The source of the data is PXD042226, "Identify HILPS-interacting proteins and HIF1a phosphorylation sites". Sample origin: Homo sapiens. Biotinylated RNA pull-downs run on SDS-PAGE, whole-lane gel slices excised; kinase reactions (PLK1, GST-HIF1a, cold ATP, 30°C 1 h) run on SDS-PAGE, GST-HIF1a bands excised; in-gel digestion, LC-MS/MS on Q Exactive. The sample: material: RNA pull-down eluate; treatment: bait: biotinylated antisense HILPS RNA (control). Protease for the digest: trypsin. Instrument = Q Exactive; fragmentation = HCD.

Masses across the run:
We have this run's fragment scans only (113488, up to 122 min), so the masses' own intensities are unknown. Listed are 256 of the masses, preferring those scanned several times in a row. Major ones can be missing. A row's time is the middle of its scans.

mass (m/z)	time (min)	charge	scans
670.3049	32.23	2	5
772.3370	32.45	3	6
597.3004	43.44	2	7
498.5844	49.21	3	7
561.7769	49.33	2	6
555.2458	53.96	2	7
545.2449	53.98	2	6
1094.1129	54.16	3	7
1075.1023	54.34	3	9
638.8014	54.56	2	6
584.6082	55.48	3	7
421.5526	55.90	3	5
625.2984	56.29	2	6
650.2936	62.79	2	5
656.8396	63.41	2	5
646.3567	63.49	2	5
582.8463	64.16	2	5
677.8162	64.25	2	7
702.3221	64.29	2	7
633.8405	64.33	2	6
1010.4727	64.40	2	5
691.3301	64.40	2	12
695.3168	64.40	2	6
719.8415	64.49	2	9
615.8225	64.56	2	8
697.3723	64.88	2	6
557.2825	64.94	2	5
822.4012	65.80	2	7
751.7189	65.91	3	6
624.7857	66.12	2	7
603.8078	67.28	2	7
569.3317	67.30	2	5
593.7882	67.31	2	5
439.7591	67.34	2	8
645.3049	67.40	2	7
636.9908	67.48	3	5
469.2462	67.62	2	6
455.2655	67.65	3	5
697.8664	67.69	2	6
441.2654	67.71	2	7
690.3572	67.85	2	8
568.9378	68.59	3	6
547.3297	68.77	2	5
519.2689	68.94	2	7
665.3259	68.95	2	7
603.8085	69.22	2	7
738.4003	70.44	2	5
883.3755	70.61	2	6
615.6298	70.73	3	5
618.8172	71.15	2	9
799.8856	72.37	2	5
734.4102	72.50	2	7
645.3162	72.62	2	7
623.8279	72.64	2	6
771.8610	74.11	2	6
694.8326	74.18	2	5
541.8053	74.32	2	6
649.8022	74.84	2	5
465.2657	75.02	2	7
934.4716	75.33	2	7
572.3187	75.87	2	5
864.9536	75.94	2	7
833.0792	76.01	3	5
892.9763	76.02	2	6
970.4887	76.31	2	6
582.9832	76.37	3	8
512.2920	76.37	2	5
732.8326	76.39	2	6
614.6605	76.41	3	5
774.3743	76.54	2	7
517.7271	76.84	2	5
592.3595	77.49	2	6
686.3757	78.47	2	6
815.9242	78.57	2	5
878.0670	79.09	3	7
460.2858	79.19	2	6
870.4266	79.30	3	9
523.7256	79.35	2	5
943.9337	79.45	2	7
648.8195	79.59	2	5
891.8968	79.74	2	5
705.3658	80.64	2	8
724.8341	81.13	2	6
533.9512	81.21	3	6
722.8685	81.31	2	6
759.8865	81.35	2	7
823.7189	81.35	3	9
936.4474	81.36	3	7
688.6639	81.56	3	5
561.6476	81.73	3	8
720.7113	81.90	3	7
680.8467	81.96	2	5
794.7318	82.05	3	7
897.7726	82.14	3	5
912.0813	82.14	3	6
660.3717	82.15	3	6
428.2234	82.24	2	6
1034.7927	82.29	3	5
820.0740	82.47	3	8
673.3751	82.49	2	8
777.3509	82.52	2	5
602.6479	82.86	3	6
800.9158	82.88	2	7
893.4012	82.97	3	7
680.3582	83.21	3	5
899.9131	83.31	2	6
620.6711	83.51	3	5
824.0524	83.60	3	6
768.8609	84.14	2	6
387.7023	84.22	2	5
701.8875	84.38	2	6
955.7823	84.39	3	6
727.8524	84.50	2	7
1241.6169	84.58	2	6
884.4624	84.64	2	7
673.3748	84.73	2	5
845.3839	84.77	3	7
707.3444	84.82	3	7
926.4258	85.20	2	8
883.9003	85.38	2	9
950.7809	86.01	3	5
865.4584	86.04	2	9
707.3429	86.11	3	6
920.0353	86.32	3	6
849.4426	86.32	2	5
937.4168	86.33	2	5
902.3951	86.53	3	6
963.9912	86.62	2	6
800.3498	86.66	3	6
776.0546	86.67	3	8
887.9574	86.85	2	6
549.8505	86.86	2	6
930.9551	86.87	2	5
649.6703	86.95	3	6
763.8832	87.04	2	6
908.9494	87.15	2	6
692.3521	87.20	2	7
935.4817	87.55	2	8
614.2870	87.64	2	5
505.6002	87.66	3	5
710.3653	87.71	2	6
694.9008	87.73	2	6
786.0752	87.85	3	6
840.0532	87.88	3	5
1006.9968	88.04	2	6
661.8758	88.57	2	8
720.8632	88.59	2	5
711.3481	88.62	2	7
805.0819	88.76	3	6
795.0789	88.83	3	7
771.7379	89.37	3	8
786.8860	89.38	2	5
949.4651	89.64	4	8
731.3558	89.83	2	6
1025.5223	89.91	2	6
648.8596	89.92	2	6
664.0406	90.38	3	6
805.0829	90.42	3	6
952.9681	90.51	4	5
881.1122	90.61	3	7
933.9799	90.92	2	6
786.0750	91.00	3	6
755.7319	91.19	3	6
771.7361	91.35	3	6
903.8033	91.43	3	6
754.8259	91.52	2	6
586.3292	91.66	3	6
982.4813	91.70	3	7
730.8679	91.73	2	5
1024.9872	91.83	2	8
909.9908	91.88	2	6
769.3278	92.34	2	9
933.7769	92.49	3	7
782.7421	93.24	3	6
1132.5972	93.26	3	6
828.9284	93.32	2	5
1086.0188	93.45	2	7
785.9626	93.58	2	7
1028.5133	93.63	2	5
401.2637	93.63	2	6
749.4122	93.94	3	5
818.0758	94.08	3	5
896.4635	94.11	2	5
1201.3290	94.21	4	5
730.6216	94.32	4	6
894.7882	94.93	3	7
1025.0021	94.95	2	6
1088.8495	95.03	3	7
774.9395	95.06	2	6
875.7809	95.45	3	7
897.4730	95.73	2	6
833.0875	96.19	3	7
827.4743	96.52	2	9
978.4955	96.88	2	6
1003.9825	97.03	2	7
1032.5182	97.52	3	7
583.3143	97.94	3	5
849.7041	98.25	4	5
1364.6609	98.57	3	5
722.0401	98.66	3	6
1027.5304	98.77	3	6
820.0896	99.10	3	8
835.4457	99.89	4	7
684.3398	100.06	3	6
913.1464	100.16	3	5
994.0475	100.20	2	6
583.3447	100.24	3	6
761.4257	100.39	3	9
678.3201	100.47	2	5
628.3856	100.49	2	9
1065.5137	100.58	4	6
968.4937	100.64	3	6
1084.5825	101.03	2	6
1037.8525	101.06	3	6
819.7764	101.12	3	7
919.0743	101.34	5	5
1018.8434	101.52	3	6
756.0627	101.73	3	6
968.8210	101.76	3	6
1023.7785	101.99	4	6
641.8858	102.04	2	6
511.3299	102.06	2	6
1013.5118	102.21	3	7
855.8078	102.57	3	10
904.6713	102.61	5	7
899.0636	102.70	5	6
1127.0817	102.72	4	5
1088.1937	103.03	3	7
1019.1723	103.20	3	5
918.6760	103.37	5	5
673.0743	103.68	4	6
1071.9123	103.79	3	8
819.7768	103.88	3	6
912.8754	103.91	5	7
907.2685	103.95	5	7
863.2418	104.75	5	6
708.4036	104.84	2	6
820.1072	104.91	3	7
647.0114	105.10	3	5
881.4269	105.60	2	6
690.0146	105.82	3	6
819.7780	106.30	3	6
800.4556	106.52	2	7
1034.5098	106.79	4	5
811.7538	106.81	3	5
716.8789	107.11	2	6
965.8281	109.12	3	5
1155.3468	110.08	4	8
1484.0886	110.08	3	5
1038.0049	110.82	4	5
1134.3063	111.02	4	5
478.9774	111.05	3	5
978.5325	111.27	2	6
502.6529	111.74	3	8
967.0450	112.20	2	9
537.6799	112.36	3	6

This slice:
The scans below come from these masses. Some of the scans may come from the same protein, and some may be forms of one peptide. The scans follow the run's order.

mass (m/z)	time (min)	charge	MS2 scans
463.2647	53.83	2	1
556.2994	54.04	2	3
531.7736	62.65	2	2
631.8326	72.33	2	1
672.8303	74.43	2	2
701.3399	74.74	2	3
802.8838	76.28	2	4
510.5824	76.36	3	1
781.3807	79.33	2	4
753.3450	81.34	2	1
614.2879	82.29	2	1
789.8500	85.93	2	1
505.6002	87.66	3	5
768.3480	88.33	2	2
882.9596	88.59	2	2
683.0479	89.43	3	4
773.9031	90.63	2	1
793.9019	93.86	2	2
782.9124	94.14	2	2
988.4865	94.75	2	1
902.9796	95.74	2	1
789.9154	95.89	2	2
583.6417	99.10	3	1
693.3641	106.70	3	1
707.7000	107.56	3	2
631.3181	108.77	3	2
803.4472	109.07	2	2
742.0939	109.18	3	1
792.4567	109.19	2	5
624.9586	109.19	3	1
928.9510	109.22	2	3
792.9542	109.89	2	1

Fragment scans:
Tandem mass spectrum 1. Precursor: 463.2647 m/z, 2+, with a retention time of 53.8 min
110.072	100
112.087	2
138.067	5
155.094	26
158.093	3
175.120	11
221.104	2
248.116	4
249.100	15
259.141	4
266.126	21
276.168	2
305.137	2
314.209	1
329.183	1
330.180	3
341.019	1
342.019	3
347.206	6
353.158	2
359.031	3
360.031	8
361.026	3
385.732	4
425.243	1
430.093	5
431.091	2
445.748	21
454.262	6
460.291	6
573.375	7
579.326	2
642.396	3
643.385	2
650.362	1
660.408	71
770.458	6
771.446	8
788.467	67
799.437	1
Best hit: HQSLLATR - confident, 99%
From: Pyruvate carboxylase, mitochondrial (PC, P11498)
Marked peaks: y1 (175.12); y2 (276.17); y3 (347.21); y4 (460.29); y5 (573.38); y6 (660.41); y7 (788.47); b2 (266.13); b3 (353.16); b5 (579.33); b6 (650.36); y1-NH3 (158.09); y2-NH3 (259.14); y3-NH3 (330.18); y6-H2O (642.40); y6-NH3 (643.39); y7-H2O (770.46); y7-NH3 (771.45); y7-H2O++ (385.73); b2-H2O (248.12); b2-NH3 (249.10); prec-H2O++ (454.26); int SLL (314.21); int QSL (329.18); imm(H) (110.07); imm(R-NH3) (112.09)

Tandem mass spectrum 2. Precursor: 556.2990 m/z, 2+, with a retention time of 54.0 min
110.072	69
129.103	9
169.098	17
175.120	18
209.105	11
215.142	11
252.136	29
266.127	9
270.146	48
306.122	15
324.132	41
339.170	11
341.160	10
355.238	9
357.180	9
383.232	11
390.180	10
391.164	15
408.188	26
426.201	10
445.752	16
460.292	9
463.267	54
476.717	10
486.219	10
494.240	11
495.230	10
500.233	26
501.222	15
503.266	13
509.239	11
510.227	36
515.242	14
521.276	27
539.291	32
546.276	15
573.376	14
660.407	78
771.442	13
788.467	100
Relative to scan 1, this peptide measures about 186.07 Da heavier. The peaks in common include scan 1's y1, y4, y5, y6 and y7.
Best hit: DAHQSLLATR - confident, 99%
From: Pyruvate carboxylase, mitochondrial (PC, P11498)
Marked peaks: y1 (175.12); y4 (460.29); y5 (573.38); y6 (660.41); y7 (788.47); y8++ (463.27); b3 (324.13); y7-NH3 (771.44); b3-H2O (306.12); int AH (209.11); int HQ (266.13); imm(H) (110.07)

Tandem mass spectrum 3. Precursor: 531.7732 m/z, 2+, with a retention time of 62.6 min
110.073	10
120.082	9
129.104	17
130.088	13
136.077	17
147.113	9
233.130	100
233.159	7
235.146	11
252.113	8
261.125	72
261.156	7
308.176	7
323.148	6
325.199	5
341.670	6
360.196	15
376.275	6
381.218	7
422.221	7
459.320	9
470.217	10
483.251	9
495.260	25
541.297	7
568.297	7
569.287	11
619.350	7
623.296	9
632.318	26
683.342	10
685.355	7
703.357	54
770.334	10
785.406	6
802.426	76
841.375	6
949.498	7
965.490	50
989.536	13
Best hit: PYVAHNFSK - confident, 99%
From: Pyruvate carboxylase, mitochondrial (PC, P11498)
Marked peaks: y1 (147.11); y3 (381.22); y4 (495.26); y5 (632.32); y6 (703.36); y7 (802.43); y8 (965.49); y8++ (483.25); b2 (261.13); b3 (360.20); b5 (568.30); b6++ (341.67); y1-H2O (129.10); y1-NH3 (130.09); y6-H2O (685.36); y7-NH3 (785.41); a2 (233.13); int VAH (308.18); int AHN (323.15); int VAHN (422.22); int AHNF (470.22); imm(H) (110.07); imm(F) (120.08); imm(Y) (136.08)

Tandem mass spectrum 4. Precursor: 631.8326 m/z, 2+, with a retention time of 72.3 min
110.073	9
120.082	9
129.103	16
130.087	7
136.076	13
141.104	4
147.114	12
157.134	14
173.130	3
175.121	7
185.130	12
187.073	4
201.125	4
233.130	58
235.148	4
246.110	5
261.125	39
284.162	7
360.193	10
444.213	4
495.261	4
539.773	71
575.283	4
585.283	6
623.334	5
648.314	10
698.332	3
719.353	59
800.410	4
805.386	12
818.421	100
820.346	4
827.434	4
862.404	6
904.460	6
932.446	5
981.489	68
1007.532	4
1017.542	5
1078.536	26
Best hit: IAPYVAH[Oxidation]NFSK - fairly confident, 90%
From: Pyruvate carboxylase, mitochondrial (PC, P11498)
Marked peaks: y1 (147.11); y4 (495.26); y5 (648.31); y6 (719.35); y7 (818.42); y8 (981.49); y9 (1078.54); y9++ (539.77); b2 (185.13); y1-H2O (129.10); y1-NH3 (130.09); y7-H2O (800.41); a2 (157.13); int PY-CO (233.13); int PY (261.13); int PYV (360.19); int PYVAH[Oxidation]N (698.33); imm(H) (110.07); imm(F) (120.08); imm(Y) (136.08)

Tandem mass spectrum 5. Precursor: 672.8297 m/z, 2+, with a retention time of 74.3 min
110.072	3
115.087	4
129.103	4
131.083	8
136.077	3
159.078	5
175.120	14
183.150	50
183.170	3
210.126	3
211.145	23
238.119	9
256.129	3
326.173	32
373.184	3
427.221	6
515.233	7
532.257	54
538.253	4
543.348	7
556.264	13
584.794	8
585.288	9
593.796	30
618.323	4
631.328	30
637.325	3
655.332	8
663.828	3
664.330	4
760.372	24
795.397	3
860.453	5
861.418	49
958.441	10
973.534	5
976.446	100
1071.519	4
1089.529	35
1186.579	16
Best hit: GTPLDTEVPMER - confident, 99%
From: Pyruvate carboxylase, mitochondrial (PC, P11498)
Marked peaks: y1 (175.12); y4 (532.26); y5 (631.33); y6 (760.37); y7 (861.42); y8 (976.45); y9 (1089.53); y10 (1186.58); y10++ (593.80); b2 (159.08); b3 (256.13); b6 (585.29); y4-NH3 (515.23); y8-H2O (958.44); y9-H2O (1071.52); y10-H2O++ (584.79); b3-H2O (238.12); b8-H2O (795.40); a2 (131.08); prec-H2O++ (663.83); int PL-CO (183.15); int PL (211.15); int PLD (326.17); int TPLD (427.22); int PLDTE (556.26); int PLDTEV (655.33); prec-H2O++ M+1 (664.33)

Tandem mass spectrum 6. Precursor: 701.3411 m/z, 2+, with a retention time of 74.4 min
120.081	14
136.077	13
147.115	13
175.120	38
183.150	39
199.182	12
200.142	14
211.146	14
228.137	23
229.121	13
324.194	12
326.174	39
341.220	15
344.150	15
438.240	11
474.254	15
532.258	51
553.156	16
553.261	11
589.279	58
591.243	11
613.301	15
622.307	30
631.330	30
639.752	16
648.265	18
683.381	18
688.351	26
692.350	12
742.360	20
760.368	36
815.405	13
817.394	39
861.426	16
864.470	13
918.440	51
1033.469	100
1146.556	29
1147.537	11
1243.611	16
Best hit: GTPLDTEVPME[Carbamidomethyl]R - doubtful, 35%; alternatively GTPLDTE[Carbamidomethyl]VPMER - doubtful, 30%; alternatively GTPLDTEVPM[Carbamidomethyl]ER - doubtful, 5%
Too few site-determining ions to place the modification firmly.
From: Pyruvate carboxylase, mitochondrial (PC, P11498), if the peptide is right
Marked peaks (top candidate): y1 (175.12); y4 (589.28); y5 (688.35); y6 (817.39); y7 (918.44); y8 (1033.47); y9 (1146.56); y10 (1243.61); y10++ (622.31); y10-H2O++ (613.30); a3 (228.14); int PL-CO (183.15); int PL (211.15); int LD (229.12); int PLD (326.17)

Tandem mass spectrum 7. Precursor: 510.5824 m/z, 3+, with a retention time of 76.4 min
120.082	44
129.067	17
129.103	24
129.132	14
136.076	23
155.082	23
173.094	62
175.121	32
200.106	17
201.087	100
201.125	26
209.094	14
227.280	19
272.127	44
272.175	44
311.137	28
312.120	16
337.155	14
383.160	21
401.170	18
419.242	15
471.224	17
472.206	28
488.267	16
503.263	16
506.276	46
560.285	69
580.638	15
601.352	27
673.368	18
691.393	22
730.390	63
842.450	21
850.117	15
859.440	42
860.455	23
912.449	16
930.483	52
Best hit: AEAEAQAEELS[Dehydrated]FPR - leaning, 65%; alternatively AEAEAQAEE[Dehydrated]LSFPR - doubtful, 15%
Too few site-determining ions to place the modification firmly.
From: Pyruvate carboxylase, mitochondrial (PC, P11498), if the peptide is right
Marked peaks (top candidate): y1 (175.12); y2 (272.18); y3 (419.24); y4 (488.27); y5 (601.35); y6 (730.39); y7 (859.44); y8 (930.48); b2 (201.09); b3 (272.13); b4 (401.17); b5 (472.21); b4-H2O (383.16); a2 (173.09); int AQ (200.11); imm(F) (120.08)

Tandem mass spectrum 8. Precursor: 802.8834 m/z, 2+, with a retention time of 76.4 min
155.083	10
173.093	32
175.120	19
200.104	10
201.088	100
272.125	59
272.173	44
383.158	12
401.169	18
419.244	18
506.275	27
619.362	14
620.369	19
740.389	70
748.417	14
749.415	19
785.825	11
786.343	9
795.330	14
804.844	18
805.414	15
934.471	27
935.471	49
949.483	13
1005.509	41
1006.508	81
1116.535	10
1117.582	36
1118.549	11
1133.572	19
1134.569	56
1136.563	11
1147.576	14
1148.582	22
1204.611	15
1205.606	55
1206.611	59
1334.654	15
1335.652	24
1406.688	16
Best hit: AEAEAQAEE[Carbamidomethyl]LSFPR - tentative, 40%; alternatively AEAEAQAE[Carbamidomethyl]ELSFPR - doubtful, 35%
Too few site-determining ions to place the modification firmly.
From: Pyruvate carboxylase, mitochondrial (PC, P11498), if the peptide is right
Marked peaks (top candidate): y1 (175.12); y2 (272.17); y3 (419.24); y4 (506.28); y5 (619.36); y6 (805.41); y7 (934.47); y8 (1005.51); y9 (1133.57); y10 (1204.61); b2 (201.09); b3 (272.13); b4 (401.17); y9-NH3 (1116.54); b4-H2O (383.16); a2 (173.09); int AQ (200.10)

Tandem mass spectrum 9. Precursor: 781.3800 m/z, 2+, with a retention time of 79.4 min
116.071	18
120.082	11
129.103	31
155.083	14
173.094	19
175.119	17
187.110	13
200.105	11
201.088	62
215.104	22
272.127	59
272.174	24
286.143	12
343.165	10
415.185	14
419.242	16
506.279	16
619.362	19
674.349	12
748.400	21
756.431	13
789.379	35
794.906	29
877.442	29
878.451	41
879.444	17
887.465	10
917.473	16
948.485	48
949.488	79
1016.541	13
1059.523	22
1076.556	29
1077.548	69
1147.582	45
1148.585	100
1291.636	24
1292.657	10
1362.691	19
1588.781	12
Best hit: AEAE[Methyl]AQAEELSFPR - leaning, 75%; alternatively AE[Methyl]AEAQAEELSFPR - doubtful, 15%
Too few site-determining ions to place the modification firmly.
From: Pyruvate carboxylase, mitochondrial (PC, P11498)
Marked peaks (top candidate): y1 (175.12); y2 (272.17); y3 (419.24); y4 (506.28); y5 (619.36); y6 (748.40); y7 (877.44); y8 (948.49); y9 (1076.56); y10 (1147.58); b2 (201.09); b3 (272.13); b4 (415.19); y9-NH3 (1059.52); a2 (173.09); int AE[Methyl]-CO (187.11); int AQ (200.11); int AE[Methyl] (215.10); int AE[Methyl]A (286.14); int E[Methyl]AQ (343.17); imm(F) (120.08)

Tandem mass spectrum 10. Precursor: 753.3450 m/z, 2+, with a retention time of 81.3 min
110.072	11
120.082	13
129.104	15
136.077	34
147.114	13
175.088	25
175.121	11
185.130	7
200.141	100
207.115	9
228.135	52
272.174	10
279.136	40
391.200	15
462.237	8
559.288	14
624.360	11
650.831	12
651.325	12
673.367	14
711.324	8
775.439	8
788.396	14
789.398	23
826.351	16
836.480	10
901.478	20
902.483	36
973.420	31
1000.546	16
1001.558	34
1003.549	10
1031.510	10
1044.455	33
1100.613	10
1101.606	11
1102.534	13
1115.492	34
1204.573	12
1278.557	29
Best hit: [Carbamidomethyl]-GLYAAFDC[Carbamidomethyl]TATMK - leaning, 65%
From: Pyruvate carboxylase, mitochondrial (PC, P11498), if the peptide is right
Marked peaks: y1 (147.11); y6 (711.32); y7 (826.35); y8 (973.42); y9 (1044.46); y10 (1115.49); y11 (1278.56); b2 (228.14); b3 (391.20); b4 (462.24); y1-H2O (129.10); a2 (200.14); imm(F) (120.08); imm(Y) (136.08)

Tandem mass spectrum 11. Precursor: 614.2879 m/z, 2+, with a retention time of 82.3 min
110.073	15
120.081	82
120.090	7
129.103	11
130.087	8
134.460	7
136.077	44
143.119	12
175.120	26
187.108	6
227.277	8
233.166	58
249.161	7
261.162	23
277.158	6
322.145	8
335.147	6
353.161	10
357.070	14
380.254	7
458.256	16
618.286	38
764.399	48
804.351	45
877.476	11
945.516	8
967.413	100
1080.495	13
Best hit: FLYE[Carbamidomethyl]C[Carbamidomethyl]PWR - fairly confident, 90%
From: Pyruvate carboxylase, mitochondrial (PC, P11498)
Marked peaks: y1 (175.12); y3 (458.26); y4 (618.29); y5 (804.35); y6 (967.41); y7 (1080.50); b2 (261.16); a2 (233.17); int LY-CO (249.16); int LY (277.16); imm(F) (120.08); imm(Y) (136.08)

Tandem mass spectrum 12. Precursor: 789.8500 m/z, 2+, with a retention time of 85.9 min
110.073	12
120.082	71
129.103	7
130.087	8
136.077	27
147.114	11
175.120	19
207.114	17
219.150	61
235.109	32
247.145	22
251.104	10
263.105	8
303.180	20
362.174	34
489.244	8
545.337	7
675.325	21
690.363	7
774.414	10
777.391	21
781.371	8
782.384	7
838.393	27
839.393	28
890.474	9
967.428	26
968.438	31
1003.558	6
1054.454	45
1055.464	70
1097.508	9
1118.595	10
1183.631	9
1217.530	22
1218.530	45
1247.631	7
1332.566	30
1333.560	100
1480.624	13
Best hit: VFDYSEYWE[Carbamidomethyl]GAR - fairly confident, 90%
From: Pyruvate carboxylase, mitochondrial (PC, P11498)
Marked peaks: y1 (175.12); y3 (303.18); y4 (489.24); y5 (675.33); y6 (838.39); y7 (967.43); y8 (1054.45); y9 (1217.53); y10 (1332.57); b2 (247.15); b3 (362.17); b10 (1333.56); a2 (219.15); int FD-CO (235.11); int YS (251.10); int FD (263.11); imm(F) (120.08); imm(Y) (136.08); y6 M+1 (839.39); y7 M+1 (968.44)

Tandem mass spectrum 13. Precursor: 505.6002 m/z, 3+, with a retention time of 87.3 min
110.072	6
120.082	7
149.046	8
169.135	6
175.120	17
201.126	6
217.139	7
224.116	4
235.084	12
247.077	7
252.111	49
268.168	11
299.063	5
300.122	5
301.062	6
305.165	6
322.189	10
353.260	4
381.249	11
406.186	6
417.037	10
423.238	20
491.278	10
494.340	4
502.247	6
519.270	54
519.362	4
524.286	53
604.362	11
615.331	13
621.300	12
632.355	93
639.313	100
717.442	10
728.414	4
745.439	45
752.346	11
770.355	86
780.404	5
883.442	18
Best hit: NHPGLLLMDTTFR - confident, 99%
From: Pyruvate carboxylase, mitochondrial (PC, P11498)
Marked peaks: y1 (175.12); y2 (322.19); y3 (423.24); y4 (524.29); y5 (639.31); y6 (770.36); y7 (883.44); b2 (252.11); b4 (406.19); b5 (519.27); b6 (632.36); b7 (745.44); y2-NH3 (305.17); y5-H2O (621.30); y6-H2O (752.35); b2-NH3 (235.08); b5-NH3 (502.25); b6-NH3 (615.33); b7-NH3 (728.41); a2 (224.12); a5 (491.28); a6 (604.36); a7 (717.44); int MD (247.08); int PGL (268.17); int PGLL (381.25); int PGLLL (494.34); imm(H) (110.07); imm(F) (120.08)

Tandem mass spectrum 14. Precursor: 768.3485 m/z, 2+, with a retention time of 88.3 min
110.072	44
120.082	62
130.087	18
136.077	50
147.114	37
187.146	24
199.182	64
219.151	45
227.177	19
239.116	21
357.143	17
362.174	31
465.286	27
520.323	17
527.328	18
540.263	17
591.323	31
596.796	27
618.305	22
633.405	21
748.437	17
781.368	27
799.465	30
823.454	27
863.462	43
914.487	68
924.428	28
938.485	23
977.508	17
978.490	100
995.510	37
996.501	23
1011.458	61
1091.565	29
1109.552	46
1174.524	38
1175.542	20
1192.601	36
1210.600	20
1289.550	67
Compared with scan 12, the neutral mass is about 43.00 Da lighter. Shared peaks include that scan's b3. Moved by the same mass: that scan's y7 to 924.43, y8 to 1011.46, y9 to 1174.52, y10 to 1289.55.
Best hit: VFDYSE[Methyl]YWEGAR - fairly confident, 90%
From: Pyruvate carboxylase, mitochondrial (PC, P11498)
Marked peaks: y5 (618.31); y6 (781.37); y7 (924.43); y8 (1011.46); y9 (1174.52); y10 (1289.55); b3 (362.17); a2 (219.15); imm(F) (120.08); imm(Y) (136.08)

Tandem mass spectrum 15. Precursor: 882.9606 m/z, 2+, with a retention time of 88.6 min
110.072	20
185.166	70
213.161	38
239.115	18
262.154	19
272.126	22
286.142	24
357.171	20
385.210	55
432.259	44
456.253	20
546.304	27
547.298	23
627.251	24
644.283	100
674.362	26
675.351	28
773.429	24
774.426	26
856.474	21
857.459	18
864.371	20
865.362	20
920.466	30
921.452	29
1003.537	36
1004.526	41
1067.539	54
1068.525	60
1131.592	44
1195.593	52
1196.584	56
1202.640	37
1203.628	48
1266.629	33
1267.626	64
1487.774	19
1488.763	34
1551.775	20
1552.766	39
Best hit: IVGDLAQFM[Oxidation]VQN[Deamidated]GLSR - tentative, 50%; alternatively IVGDLAQ[Deamidated]FM[Oxidation]VQNGLSR - doubtful, 20%; alternatively IVGDLAQFM[Oxidation]VQNGLSR with an M+1 precursor - doubtful, 15%; alternatively IVGDLAQFM[Oxidation]VQ[Deamidated]NGLSR - doubtful, 10%
From: Pyruvate carboxylase, mitochondrial (PC, P11498)
Marked peaks (top candidate): y2 (262.15); y4 (432.26); y5 (547.30); y6 (675.35); y7 (774.43); y8 (921.45); y9 (1068.53); y10 (1196.58); y11 (1267.63); y14 (1552.77); b2 (213.16); b4 (385.21); y8-CH4SO (857.46); y9-CH4SO (1004.53); y11-CH4SO (1203.63); y14-CH4SO (1488.76); a2 (185.17); int VGD (272.13); int GDL (286.14)

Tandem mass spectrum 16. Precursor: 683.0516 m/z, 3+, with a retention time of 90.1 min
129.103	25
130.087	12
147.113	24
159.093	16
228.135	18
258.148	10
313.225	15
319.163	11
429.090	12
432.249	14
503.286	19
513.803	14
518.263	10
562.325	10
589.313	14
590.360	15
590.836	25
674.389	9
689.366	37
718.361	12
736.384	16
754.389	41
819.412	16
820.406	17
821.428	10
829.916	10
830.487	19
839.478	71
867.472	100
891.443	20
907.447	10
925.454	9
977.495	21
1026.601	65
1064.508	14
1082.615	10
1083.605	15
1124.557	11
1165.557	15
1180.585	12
Best hit: VEGRPGASLPPLD[Carbamidomethyl]LQALEK - doubtful, 30%
From: Pyruvate carboxylase, mitochondrial (PC, P11498), if the peptide is right
Marked peaks: y1 (147.11); y9 (1083.61); y10++ (590.84); b8 (754.39); b9 (867.47); y1-H2O (129.10); y1-NH3 (130.09); b8-H2O (736.38); a3 (258.15); a9 (839.48)

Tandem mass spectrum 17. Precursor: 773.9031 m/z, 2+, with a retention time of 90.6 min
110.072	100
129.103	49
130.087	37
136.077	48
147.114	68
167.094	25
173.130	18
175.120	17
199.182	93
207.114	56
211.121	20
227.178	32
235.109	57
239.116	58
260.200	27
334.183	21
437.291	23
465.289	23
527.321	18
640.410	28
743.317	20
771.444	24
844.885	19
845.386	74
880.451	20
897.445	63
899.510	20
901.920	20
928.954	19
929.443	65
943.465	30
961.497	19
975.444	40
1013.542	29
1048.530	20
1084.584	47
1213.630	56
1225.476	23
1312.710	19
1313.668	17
Best hit: AYVEANQMLGD[Dehydrated]LIK - fairly confident, 85%
From: Pyruvate carboxylase, mitochondrial (PC, P11498)
Marked peaks: y1 (147.11); y2 (260.20); y5 (527.32); y6 (640.41); y7 (771.44); y8 (899.51); y9 (1013.54); y10 (1084.58); y11 (1213.63); y12 (1312.71); b2 (235.11); b3 (334.18); y1-H2O (129.10); y1-NH3 (130.09); a2 (207.11); imm(Y) (136.08)

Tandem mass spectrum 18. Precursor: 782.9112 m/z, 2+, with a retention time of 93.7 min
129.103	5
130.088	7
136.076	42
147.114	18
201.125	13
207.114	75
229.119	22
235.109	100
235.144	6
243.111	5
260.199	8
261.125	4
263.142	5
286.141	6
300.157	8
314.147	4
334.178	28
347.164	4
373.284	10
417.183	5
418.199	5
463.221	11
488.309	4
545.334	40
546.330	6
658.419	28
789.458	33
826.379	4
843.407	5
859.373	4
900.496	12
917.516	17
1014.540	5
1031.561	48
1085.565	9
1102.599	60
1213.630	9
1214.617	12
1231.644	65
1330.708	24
Compared with scan 17, this peptide measures about 18.02 Da heavier. The peaks in common include that scan's b2, b3, y1 and y2. Shifted by that mass: scan 17's y5 to 545.33, y6 to 658.42, y7 to 789.46, y8 to 917.52, y9 to 1031.56.
Best hit: AYVEANQMLGDLIK - confident, 99%
From: Pyruvate carboxylase, mitochondrial (PC, P11498)
Marked peaks: y1 (147.11); y2 (260.20); y3 (373.28); y4 (488.31); y5 (545.33); y6 (658.42); y7 (789.46); y8 (917.52); y9 (1031.56); y10 (1102.60); y11 (1231.64); y12 (1330.71); b2 (235.11); b3 (334.18); b4 (463.22); y1-H2O (129.10); y1-NH3 (130.09); y8-NH3 (900.50); y9-NH3 (1014.54); y10-NH3 (1085.57); y11-H2O (1213.63); y11-NH3 (1214.62); a2 (207.11); int VE-CO (201.13); int VE (229.12); int YV-CO (235.14); int NQ (243.11); int YV (263.14); int LGD (286.14); int VEA (300.16); int ANQ (314.15); int MLGD (417.18); imm(Y) (136.08)

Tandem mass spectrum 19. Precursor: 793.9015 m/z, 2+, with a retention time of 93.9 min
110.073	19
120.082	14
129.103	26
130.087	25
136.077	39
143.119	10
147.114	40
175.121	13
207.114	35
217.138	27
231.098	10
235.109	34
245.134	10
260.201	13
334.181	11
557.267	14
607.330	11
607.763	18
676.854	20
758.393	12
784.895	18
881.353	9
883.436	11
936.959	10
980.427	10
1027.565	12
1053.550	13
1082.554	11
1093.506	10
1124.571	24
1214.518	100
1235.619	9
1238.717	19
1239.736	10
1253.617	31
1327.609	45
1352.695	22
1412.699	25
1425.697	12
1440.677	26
Against scan 18, the neutral mass is about 21.98 Da heavier. Shared peaks include that scan's b2, b3, y1 and y2. Shifted by that mass: that scan's y9 to 1053.55, y10 to 1124.57, y11 to 1253.62, y12 to 1352.70.
Best hit: AYVEANQMLGDLIK plus a sodium ion in place of a proton (+21.982 Da), site not determined - fairly confident, 90%
From: Pyruvate carboxylase, mitochondrial (PC, P11498)
Marked peaks: y1 (147.11); y2 (260.20); y9 (1053.55); y10 (1124.57); y11 (1253.62); y12 (1352.70); y12++ (676.85); y13++ (758.39); b2 (235.11); b3 (334.18); b11 (1214.52); b12 (1327.61); b13 (1440.68); y1-H2O (129.10); y1-NH3 (130.09); y11-H2O (1235.62); a2 (207.11); a13 (1412.70); prec-H2O++ (784.90); int ML-CO (217.14); int ML (245.13); imm(Y) (136.08)

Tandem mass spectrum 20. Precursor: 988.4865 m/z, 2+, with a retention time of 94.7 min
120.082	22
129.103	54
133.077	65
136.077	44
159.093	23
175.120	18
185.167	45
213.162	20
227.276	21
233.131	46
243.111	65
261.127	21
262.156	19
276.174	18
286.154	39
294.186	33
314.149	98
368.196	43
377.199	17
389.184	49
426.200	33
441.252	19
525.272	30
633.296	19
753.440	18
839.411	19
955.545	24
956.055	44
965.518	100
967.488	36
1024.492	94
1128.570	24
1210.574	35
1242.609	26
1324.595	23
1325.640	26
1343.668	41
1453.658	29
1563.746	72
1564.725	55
Best hit: GANAVGYTNYPDNVVFKF - confident, 99%
From: Pyruvate carboxylase, mitochondrial (PC, P11498)
Marked peaks: y2 (294.19); y3 (441.25); y6 (753.44); y8 (965.52); y9 (1128.57); y10 (1242.61); y11 (1343.67); y13 (1563.75); b3 (243.11); b4 (314.15); b7 (633.30); y2-H2O (276.17); y11-H2O (1325.64); a4 (286.15); int PDNV (426.20); int PDNVV (525.27); imm(F) (120.08); imm(Y) (136.08)

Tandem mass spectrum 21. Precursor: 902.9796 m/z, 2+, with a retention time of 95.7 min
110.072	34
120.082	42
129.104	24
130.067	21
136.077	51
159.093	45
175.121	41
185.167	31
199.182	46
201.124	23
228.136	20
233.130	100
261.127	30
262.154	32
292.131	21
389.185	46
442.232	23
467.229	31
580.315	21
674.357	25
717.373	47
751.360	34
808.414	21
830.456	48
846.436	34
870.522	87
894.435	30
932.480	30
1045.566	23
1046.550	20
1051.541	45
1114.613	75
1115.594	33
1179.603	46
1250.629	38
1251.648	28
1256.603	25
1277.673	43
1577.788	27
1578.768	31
Best hit: IVGD[Carbamidomethyl]LAQFMVQNGLSR - tentative, 45%; alternatively [Carbamidomethyl]-IVGDLAQFMVQNGLSR - doubtful, 25%
Too few site-determining ions to place the modification firmly.
From: Pyruvate carboxylase, mitochondrial (PC, P11498), if the peptide is right
Marked peaks (top candidate): y1 (175.12); y2 (262.15); y6 (674.36); y9 (1051.54); y10 (1179.60); y11 (1250.63); y15++ (846.44); b4 (442.23); a2 (185.17); imm(F) (120.08)

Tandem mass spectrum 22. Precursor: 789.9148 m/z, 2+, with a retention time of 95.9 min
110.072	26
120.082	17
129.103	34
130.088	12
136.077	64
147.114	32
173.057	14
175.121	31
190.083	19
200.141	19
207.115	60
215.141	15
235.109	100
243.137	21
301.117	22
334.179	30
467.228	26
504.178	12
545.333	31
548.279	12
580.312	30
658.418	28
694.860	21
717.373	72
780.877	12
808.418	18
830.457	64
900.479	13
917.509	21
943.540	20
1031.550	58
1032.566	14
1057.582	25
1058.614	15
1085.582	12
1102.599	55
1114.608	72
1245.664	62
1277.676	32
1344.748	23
Against scan 18, the neutral mass is about 14.01 Da heavier. The peaks in common include that scan's b2, b3, y1, y5, y6 and y10. Moved by the same mass: that scan's y11 to 1245.66.
Best hit: AYVE[Methyl]ANQMLGDLIK - fairly confident, 90%
From: Pyruvate carboxylase, mitochondrial (PC, P11498)
Marked peaks: y1 (147.11); y5 (545.33); y6 (658.42); y10 (1102.60); y11 (1245.66); b2 (235.11); b3 (334.18); b5 (548.28); y1-H2O (129.10); y1-NH3 (130.09); y10-NH3 (1085.58); a2 (207.12); int GD (173.06); int VE[Methyl]-CO (215.14); int VE[Methyl] (243.14); imm(Y) (136.08)

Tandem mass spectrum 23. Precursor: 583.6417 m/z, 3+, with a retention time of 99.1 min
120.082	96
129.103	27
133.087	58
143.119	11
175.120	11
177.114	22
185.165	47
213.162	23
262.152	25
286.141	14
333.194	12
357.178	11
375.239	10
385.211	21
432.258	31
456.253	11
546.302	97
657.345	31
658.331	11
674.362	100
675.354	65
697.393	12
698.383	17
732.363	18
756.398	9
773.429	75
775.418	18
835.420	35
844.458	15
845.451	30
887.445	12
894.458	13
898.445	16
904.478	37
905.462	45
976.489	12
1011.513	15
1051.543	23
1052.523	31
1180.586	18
Best hit: IVGDLAQ[Deamidated]FMVQNGLSR - fairly confident, 95%
From: Pyruvate carboxylase, mitochondrial (PC, P11498)
Marked peaks: y1 (175.12); y2 (262.15); y3 (375.24); y4 (432.26); y5 (546.30); y6 (674.36); y7 (773.43); y8 (904.48); y9 (1051.54); y10 (1180.59); b2 (213.16); b4 (385.21); b7 (698.38); b8 (845.45); b9 (976.49); y6-NH3 (657.35); y7-NH3 (756.40); y8-NH3 (887.45); a2 (185.17); int GDL (286.14); int GDLA (357.18); imm(F) (120.08)

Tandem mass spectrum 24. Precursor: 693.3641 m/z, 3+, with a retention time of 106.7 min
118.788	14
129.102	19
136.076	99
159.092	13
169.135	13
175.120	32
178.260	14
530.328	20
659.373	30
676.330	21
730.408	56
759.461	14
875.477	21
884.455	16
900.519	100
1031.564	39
Best hit: TKYSLQYYMGLAEE[Methyl]LVR - doubtful, 35%
From: Pyruvate carboxylase, mitochondrial (PC, P11498), if the peptide is right
Marked peaks: y1 (175.12); y4 (530.33); y5 (659.37); y6 (730.41); y8 (900.52); y9 (1031.56); b7 (884.46); imm(Y) (136.08)

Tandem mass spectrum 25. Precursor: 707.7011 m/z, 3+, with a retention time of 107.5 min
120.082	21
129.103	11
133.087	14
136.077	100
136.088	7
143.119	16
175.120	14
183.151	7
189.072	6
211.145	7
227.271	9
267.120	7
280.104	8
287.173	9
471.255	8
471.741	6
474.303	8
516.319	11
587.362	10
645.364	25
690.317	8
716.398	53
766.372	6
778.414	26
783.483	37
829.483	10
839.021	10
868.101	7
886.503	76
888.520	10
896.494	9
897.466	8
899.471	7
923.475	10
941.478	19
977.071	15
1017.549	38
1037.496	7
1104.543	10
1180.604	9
Best hit: TK[Carbamidomethyl]YSLQYYMGLAEELVR - tentative, 55%; alternatively [Carbamidomethyl]-TKYSLQYYMGLAEELVR - doubtful, 15%
Too few site-determining ions to place the modification firmly.
From: Pyruvate carboxylase, mitochondrial (PC, P11498), if the peptide is right
Marked peaks (top candidate): y1 (175.12); y4 (516.32); y5 (645.36); y6 (716.40); y7 (829.48); y8 (886.50); y9 (1017.55); y10 (1180.60); b2 (287.17); b6 (778.41); b7 (941.48); b8 (1104.54); b7-H2O (923.48); int MG (189.07); imm(Y) (136.08)

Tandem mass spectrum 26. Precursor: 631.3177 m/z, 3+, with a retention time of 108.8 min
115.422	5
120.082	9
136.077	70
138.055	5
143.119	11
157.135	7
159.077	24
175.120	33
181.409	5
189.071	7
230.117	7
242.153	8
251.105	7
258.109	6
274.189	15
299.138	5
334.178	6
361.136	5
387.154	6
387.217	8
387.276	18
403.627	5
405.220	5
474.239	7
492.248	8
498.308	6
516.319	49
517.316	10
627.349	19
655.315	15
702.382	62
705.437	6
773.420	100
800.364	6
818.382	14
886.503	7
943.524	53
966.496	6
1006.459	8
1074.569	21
Best hit: YSLQYYMGLAE[Carbamidomethyl]ELVR - leaning, 75%
From: Pyruvate carboxylase, mitochondrial (PC, P11498), if the peptide is right
Marked peaks: y1 (175.12); y2 (274.19); y3 (387.28); y4 (516.32); y5 (702.38); y6 (773.42); y6++ (387.22); y7 (886.50); y8 (943.52); y9 (1074.57); b2 (251.11); b4 (492.25); b5 (655.32); b6 (818.38); y4-H2O (498.31); b4-H2O (474.24); b6-H2O (800.36); int MG (189.07); int AE[Carbamidomethyl]-CO (230.12); int LQ (242.15); int AE[Carbamidomethyl] (258.11); int AE[Carbamidomethyl]E (387.15); imm(Y) (136.08)

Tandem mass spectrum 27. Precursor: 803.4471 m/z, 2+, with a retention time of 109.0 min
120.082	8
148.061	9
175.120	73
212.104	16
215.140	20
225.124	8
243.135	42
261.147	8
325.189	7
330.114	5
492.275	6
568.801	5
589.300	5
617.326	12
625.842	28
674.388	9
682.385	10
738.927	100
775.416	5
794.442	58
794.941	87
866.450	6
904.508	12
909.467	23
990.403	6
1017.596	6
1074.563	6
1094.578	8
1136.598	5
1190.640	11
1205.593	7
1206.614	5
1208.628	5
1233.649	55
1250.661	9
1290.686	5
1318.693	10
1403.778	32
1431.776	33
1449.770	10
Best hit: none found

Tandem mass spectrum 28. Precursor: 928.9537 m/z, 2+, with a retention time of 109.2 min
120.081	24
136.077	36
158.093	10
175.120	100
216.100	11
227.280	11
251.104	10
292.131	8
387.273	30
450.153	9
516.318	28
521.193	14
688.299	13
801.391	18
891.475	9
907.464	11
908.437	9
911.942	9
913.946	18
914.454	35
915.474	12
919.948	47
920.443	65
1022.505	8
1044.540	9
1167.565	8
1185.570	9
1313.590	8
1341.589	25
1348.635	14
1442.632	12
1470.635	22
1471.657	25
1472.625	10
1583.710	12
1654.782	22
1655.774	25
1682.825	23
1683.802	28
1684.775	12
Best hit: YSLQYYMGLAEELVR with a sodium ion in place of a proton (+21.982 Da); the site is not settled - doubtful, 25%
From: Pyruvate carboxylase, mitochondrial (PC, P11498), if the peptide is right
Marked peaks: y1 (175.12); y3 (387.27); y4 (516.32); b2 (251.10); b11 (1341.59); b12 (1470.64); b13 (1583.71); y1-NH3 (158.09); y9-NH3 (1022.51); y10-NH3 (1185.57); y11-NH3 (1348.64); a11 (1313.59); a12 (1442.63); prec-H2O++ (919.95); prec-NH3++ (920.44); int QY (292.13); imm(Y) (136.08)

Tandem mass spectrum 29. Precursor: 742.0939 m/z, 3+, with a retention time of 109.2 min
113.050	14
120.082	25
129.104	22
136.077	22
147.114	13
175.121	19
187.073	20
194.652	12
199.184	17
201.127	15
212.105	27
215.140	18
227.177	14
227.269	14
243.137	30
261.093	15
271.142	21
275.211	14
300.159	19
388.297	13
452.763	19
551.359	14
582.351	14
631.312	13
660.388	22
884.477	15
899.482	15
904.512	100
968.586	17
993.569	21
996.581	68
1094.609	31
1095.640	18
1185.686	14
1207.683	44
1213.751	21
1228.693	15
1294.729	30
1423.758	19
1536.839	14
Best hit: LQ[Deamidated]ELRELIPNIPFQMLLR - fairly confident, 85%
From: Pyruvate carboxylase, mitochondrial (PC, P11498)
Marked peaks: y1 (175.12); y5 (660.39); y7 (904.51); y7++ (452.76); y10 (1228.69); b2 (243.14); b8 (996.58); b10 (1207.68); a2 (215.14); a8 (968.59); int LI-CO (199.18); int PN (212.11); int LI (227.18); imm(F) (120.08)

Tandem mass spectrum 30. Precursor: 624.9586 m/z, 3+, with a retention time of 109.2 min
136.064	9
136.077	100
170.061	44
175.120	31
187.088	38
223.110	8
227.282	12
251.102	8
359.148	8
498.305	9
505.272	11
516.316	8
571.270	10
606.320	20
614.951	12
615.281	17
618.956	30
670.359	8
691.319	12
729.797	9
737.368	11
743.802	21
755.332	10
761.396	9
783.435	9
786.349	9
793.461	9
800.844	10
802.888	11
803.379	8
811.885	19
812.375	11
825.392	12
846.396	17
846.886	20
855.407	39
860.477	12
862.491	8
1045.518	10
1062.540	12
Best hit: YSLQYYMGLAEELVR plus a calcium ion in place of two protons (+37.947 Da), site not determined - tentative, 40%
From: Pyruvate carboxylase, mitochondrial (PC, P11498), if the peptide is right
Marked peaks: y1 (175.12); y4 (516.32); y11++ (691.32); y12++ (755.33); y13++ (811.89); y14++ (855.41); b2 (251.10); y4-H2O (498.31); y13-H2O++ (802.89); y13-NH3++ (803.38); y14-H2O++ (846.40); y14-NH3++ (846.89); a2 (223.11); prec-H2O+++ (618.96); imm(Y) (136.08)

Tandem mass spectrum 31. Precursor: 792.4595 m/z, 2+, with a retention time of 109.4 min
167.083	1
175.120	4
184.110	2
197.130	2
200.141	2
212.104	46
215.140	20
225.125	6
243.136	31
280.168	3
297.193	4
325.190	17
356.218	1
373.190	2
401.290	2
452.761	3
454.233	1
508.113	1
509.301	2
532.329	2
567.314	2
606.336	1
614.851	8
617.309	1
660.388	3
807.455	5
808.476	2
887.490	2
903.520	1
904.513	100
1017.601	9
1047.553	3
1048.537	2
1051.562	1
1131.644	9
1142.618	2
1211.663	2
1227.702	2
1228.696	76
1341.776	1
Relative to scan 29, the neutral mass is about 640.36 Da lighter. Recurring here: scan 29's y1, y5, y7, y7++ and y10. Shifted by that mass: that scan's b8 to 356.22 (b3 here), b10 to 567.31 (b5 here).
Best hit: ELIPNIPFQMLLR - confident, 99%
From: Pyruvate carboxylase, mitochondrial (PC, P11498)
Marked peaks: y1 (175.12); y3 (401.29); y4 (532.33); y5 (660.39); y6 (807.46); y7 (904.51); y7++ (452.76); y8 (1017.60); y8++ (509.30); y9 (1131.64); y10 (1228.70); y10++ (614.85); y11 (1341.78); b2 (243.14); b3 (356.22); b5 (567.31); y7-NH3 (887.49); y10-NH3 (1211.66); y10-NH3++ (606.34); b2-H2O (225.13); a2 (215.14); int PN-CO (184.11); int PN (212.10); int IPN (325.19); int PFQ (373.19)

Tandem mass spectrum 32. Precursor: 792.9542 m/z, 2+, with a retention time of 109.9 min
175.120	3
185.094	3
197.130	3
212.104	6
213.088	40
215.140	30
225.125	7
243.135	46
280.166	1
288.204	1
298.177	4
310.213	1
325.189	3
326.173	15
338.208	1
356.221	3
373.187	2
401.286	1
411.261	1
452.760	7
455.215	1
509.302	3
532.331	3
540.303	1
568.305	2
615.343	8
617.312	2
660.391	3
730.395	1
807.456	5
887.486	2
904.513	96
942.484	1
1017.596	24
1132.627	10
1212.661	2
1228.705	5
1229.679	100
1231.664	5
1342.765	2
Relative to scan 31, the neutral mass is about 0.99 Da heavier. Shared peaks include scan 31's y3, y4, y5, y6, y7, y7++, y8 and y8++. Moved by the same mass, divided by the ion's charge: scan 31's b5 to 568.31, y9 to 1132.63, y10 to 1229.68, y10++ to 615.34, y11 to 1342.77.
Best hit: ELIPN[Deamidated]IPFQMLLR - fairly confident, 90%
From: Pyruvate carboxylase, mitochondrial (PC, P11498)
Marked peaks: y1 (175.12); y2 (288.20); y3 (401.29); y4 (532.33); y5 (660.39); y6 (807.46); y7 (904.51); y7++ (452.76); y8 (1017.60); y8++ (509.30); y9 (1132.63); y10 (1229.68); y10++ (615.34); y11 (1342.77); b2 (243.14); b3 (356.22); b5 (568.31); y7-NH3 (887.49); y10-NH3 (1212.66); b2-H2O (225.13); b3-H2O (338.21); a2 (215.14); a5 (540.30); int PN[Deamidated]-CO (185.09); int PN[Deamidated] (213.09); int IPN[Deamidated] (326.17); int PFQ (373.19); int PFQML (617.31)

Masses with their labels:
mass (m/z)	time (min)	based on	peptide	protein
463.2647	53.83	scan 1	HQSLLATR	PC
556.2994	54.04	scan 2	DAHQSLLATR	PC
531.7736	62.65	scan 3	PYVAHNFSK	PC
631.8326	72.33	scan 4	IAPYVAH[Oxidation]NFSK	PC
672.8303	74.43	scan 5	GTPLDTEVPMER	PC
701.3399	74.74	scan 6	GTPLDTEVPME[Carbamidomethyl]R (only a guess)	PC, if the peptide is right
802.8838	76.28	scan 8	AEAEAQAEE[Carbamidomethyl]LSFPR (only a guess)	PC, if the peptide is right
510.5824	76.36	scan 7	AEAEAQAEELS[Dehydrated]FPR (uncertain)	PC, if the peptide is right
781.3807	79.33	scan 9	AEAE[Methyl]AQAEELSFPR (site uncertain)	PC
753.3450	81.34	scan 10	[Carbamidomethyl]-GLYAAFDC[Carbamidomethyl]TATMK (uncertain)	PC, if the peptide is right
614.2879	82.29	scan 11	FLYE[Carbamidomethyl]C[Carbamidomethyl]PWR	PC
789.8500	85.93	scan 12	VFDYSEYWE[Carbamidomethyl]GAR	PC
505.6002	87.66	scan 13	NHPGLLLMDTTFR	PC
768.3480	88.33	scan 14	VFDYSE[Methyl]YWEGAR	PC
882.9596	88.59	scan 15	IVGDLAQFM[Oxidation]VQN[Deamidated]GLSR (modification uncertain)	PC
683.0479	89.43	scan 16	VEGRPGASLPPLD[Carbamidomethyl]LQALEK (only a guess)	PC, if the peptide is right
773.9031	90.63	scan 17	AYVEANQMLGD[Dehydrated]LIK	PC
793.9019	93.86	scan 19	AYVEANQMLGDLIK + a sodium ion in place of a proton (+21.982 Da) (site open)	PC
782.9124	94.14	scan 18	AYVEANQMLGDLIK	PC
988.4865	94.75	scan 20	GANAVGYTNYPDNVVFKF	PC
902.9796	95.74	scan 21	IVGD[Carbamidomethyl]LAQFMVQNGLSR (only a guess)	PC, if the peptide is right
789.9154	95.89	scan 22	AYVE[Methyl]ANQMLGDLIK	PC
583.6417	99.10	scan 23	IVGDLAQ[Deamidated]FMVQNGLSR	PC
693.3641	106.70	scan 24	TKYSLQYYMGLAEE[Methyl]LVR (only a guess)	PC, if the peptide is right
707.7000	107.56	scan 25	TK[Carbamidomethyl]YSLQYYMGLAEELVR (uncertain)	PC, if the peptide is right
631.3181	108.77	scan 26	YSLQYYMGLAE[Carbamidomethyl]ELVR (uncertain)	PC, if the peptide is right
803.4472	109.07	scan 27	not assigned	-
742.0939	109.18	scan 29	LQ[Deamidated]ELRELIPNIPFQMLLR	PC
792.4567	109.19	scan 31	ELIPNIPFQMLLR	PC
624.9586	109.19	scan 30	YSLQYYMGLAEELVR + a calcium ion in place of two protons (+37.947 Da) (site open) (only a guess)	PC, if the peptide is right
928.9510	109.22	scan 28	YSLQYYMGLAEELVR plus a sodium ion in place of a proton (+21.982 Da), site not determined (only a guess)	PC, if the peptide is right
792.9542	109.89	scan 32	ELIPN[Deamidated]IPFQMLLR	PC

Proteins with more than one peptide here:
- Scans 1, 2, 3, 4, 5, 9, 11, 12, 13, 14, 15, 17, 18, 19, 20, 22, 23, 29, 31 and 32: 14 peptides of Pyruvate carboxylase, mitochondrial (PC, P11498). These scans cover residues 559-581, 590-600, 618-625, 627-662, 819-842, 893-906 and 913-942 of its 1178 residues. Scans 6, 7, 8, 10, 16, 21, 24, 25, 26, 28 and 30 may belong here too.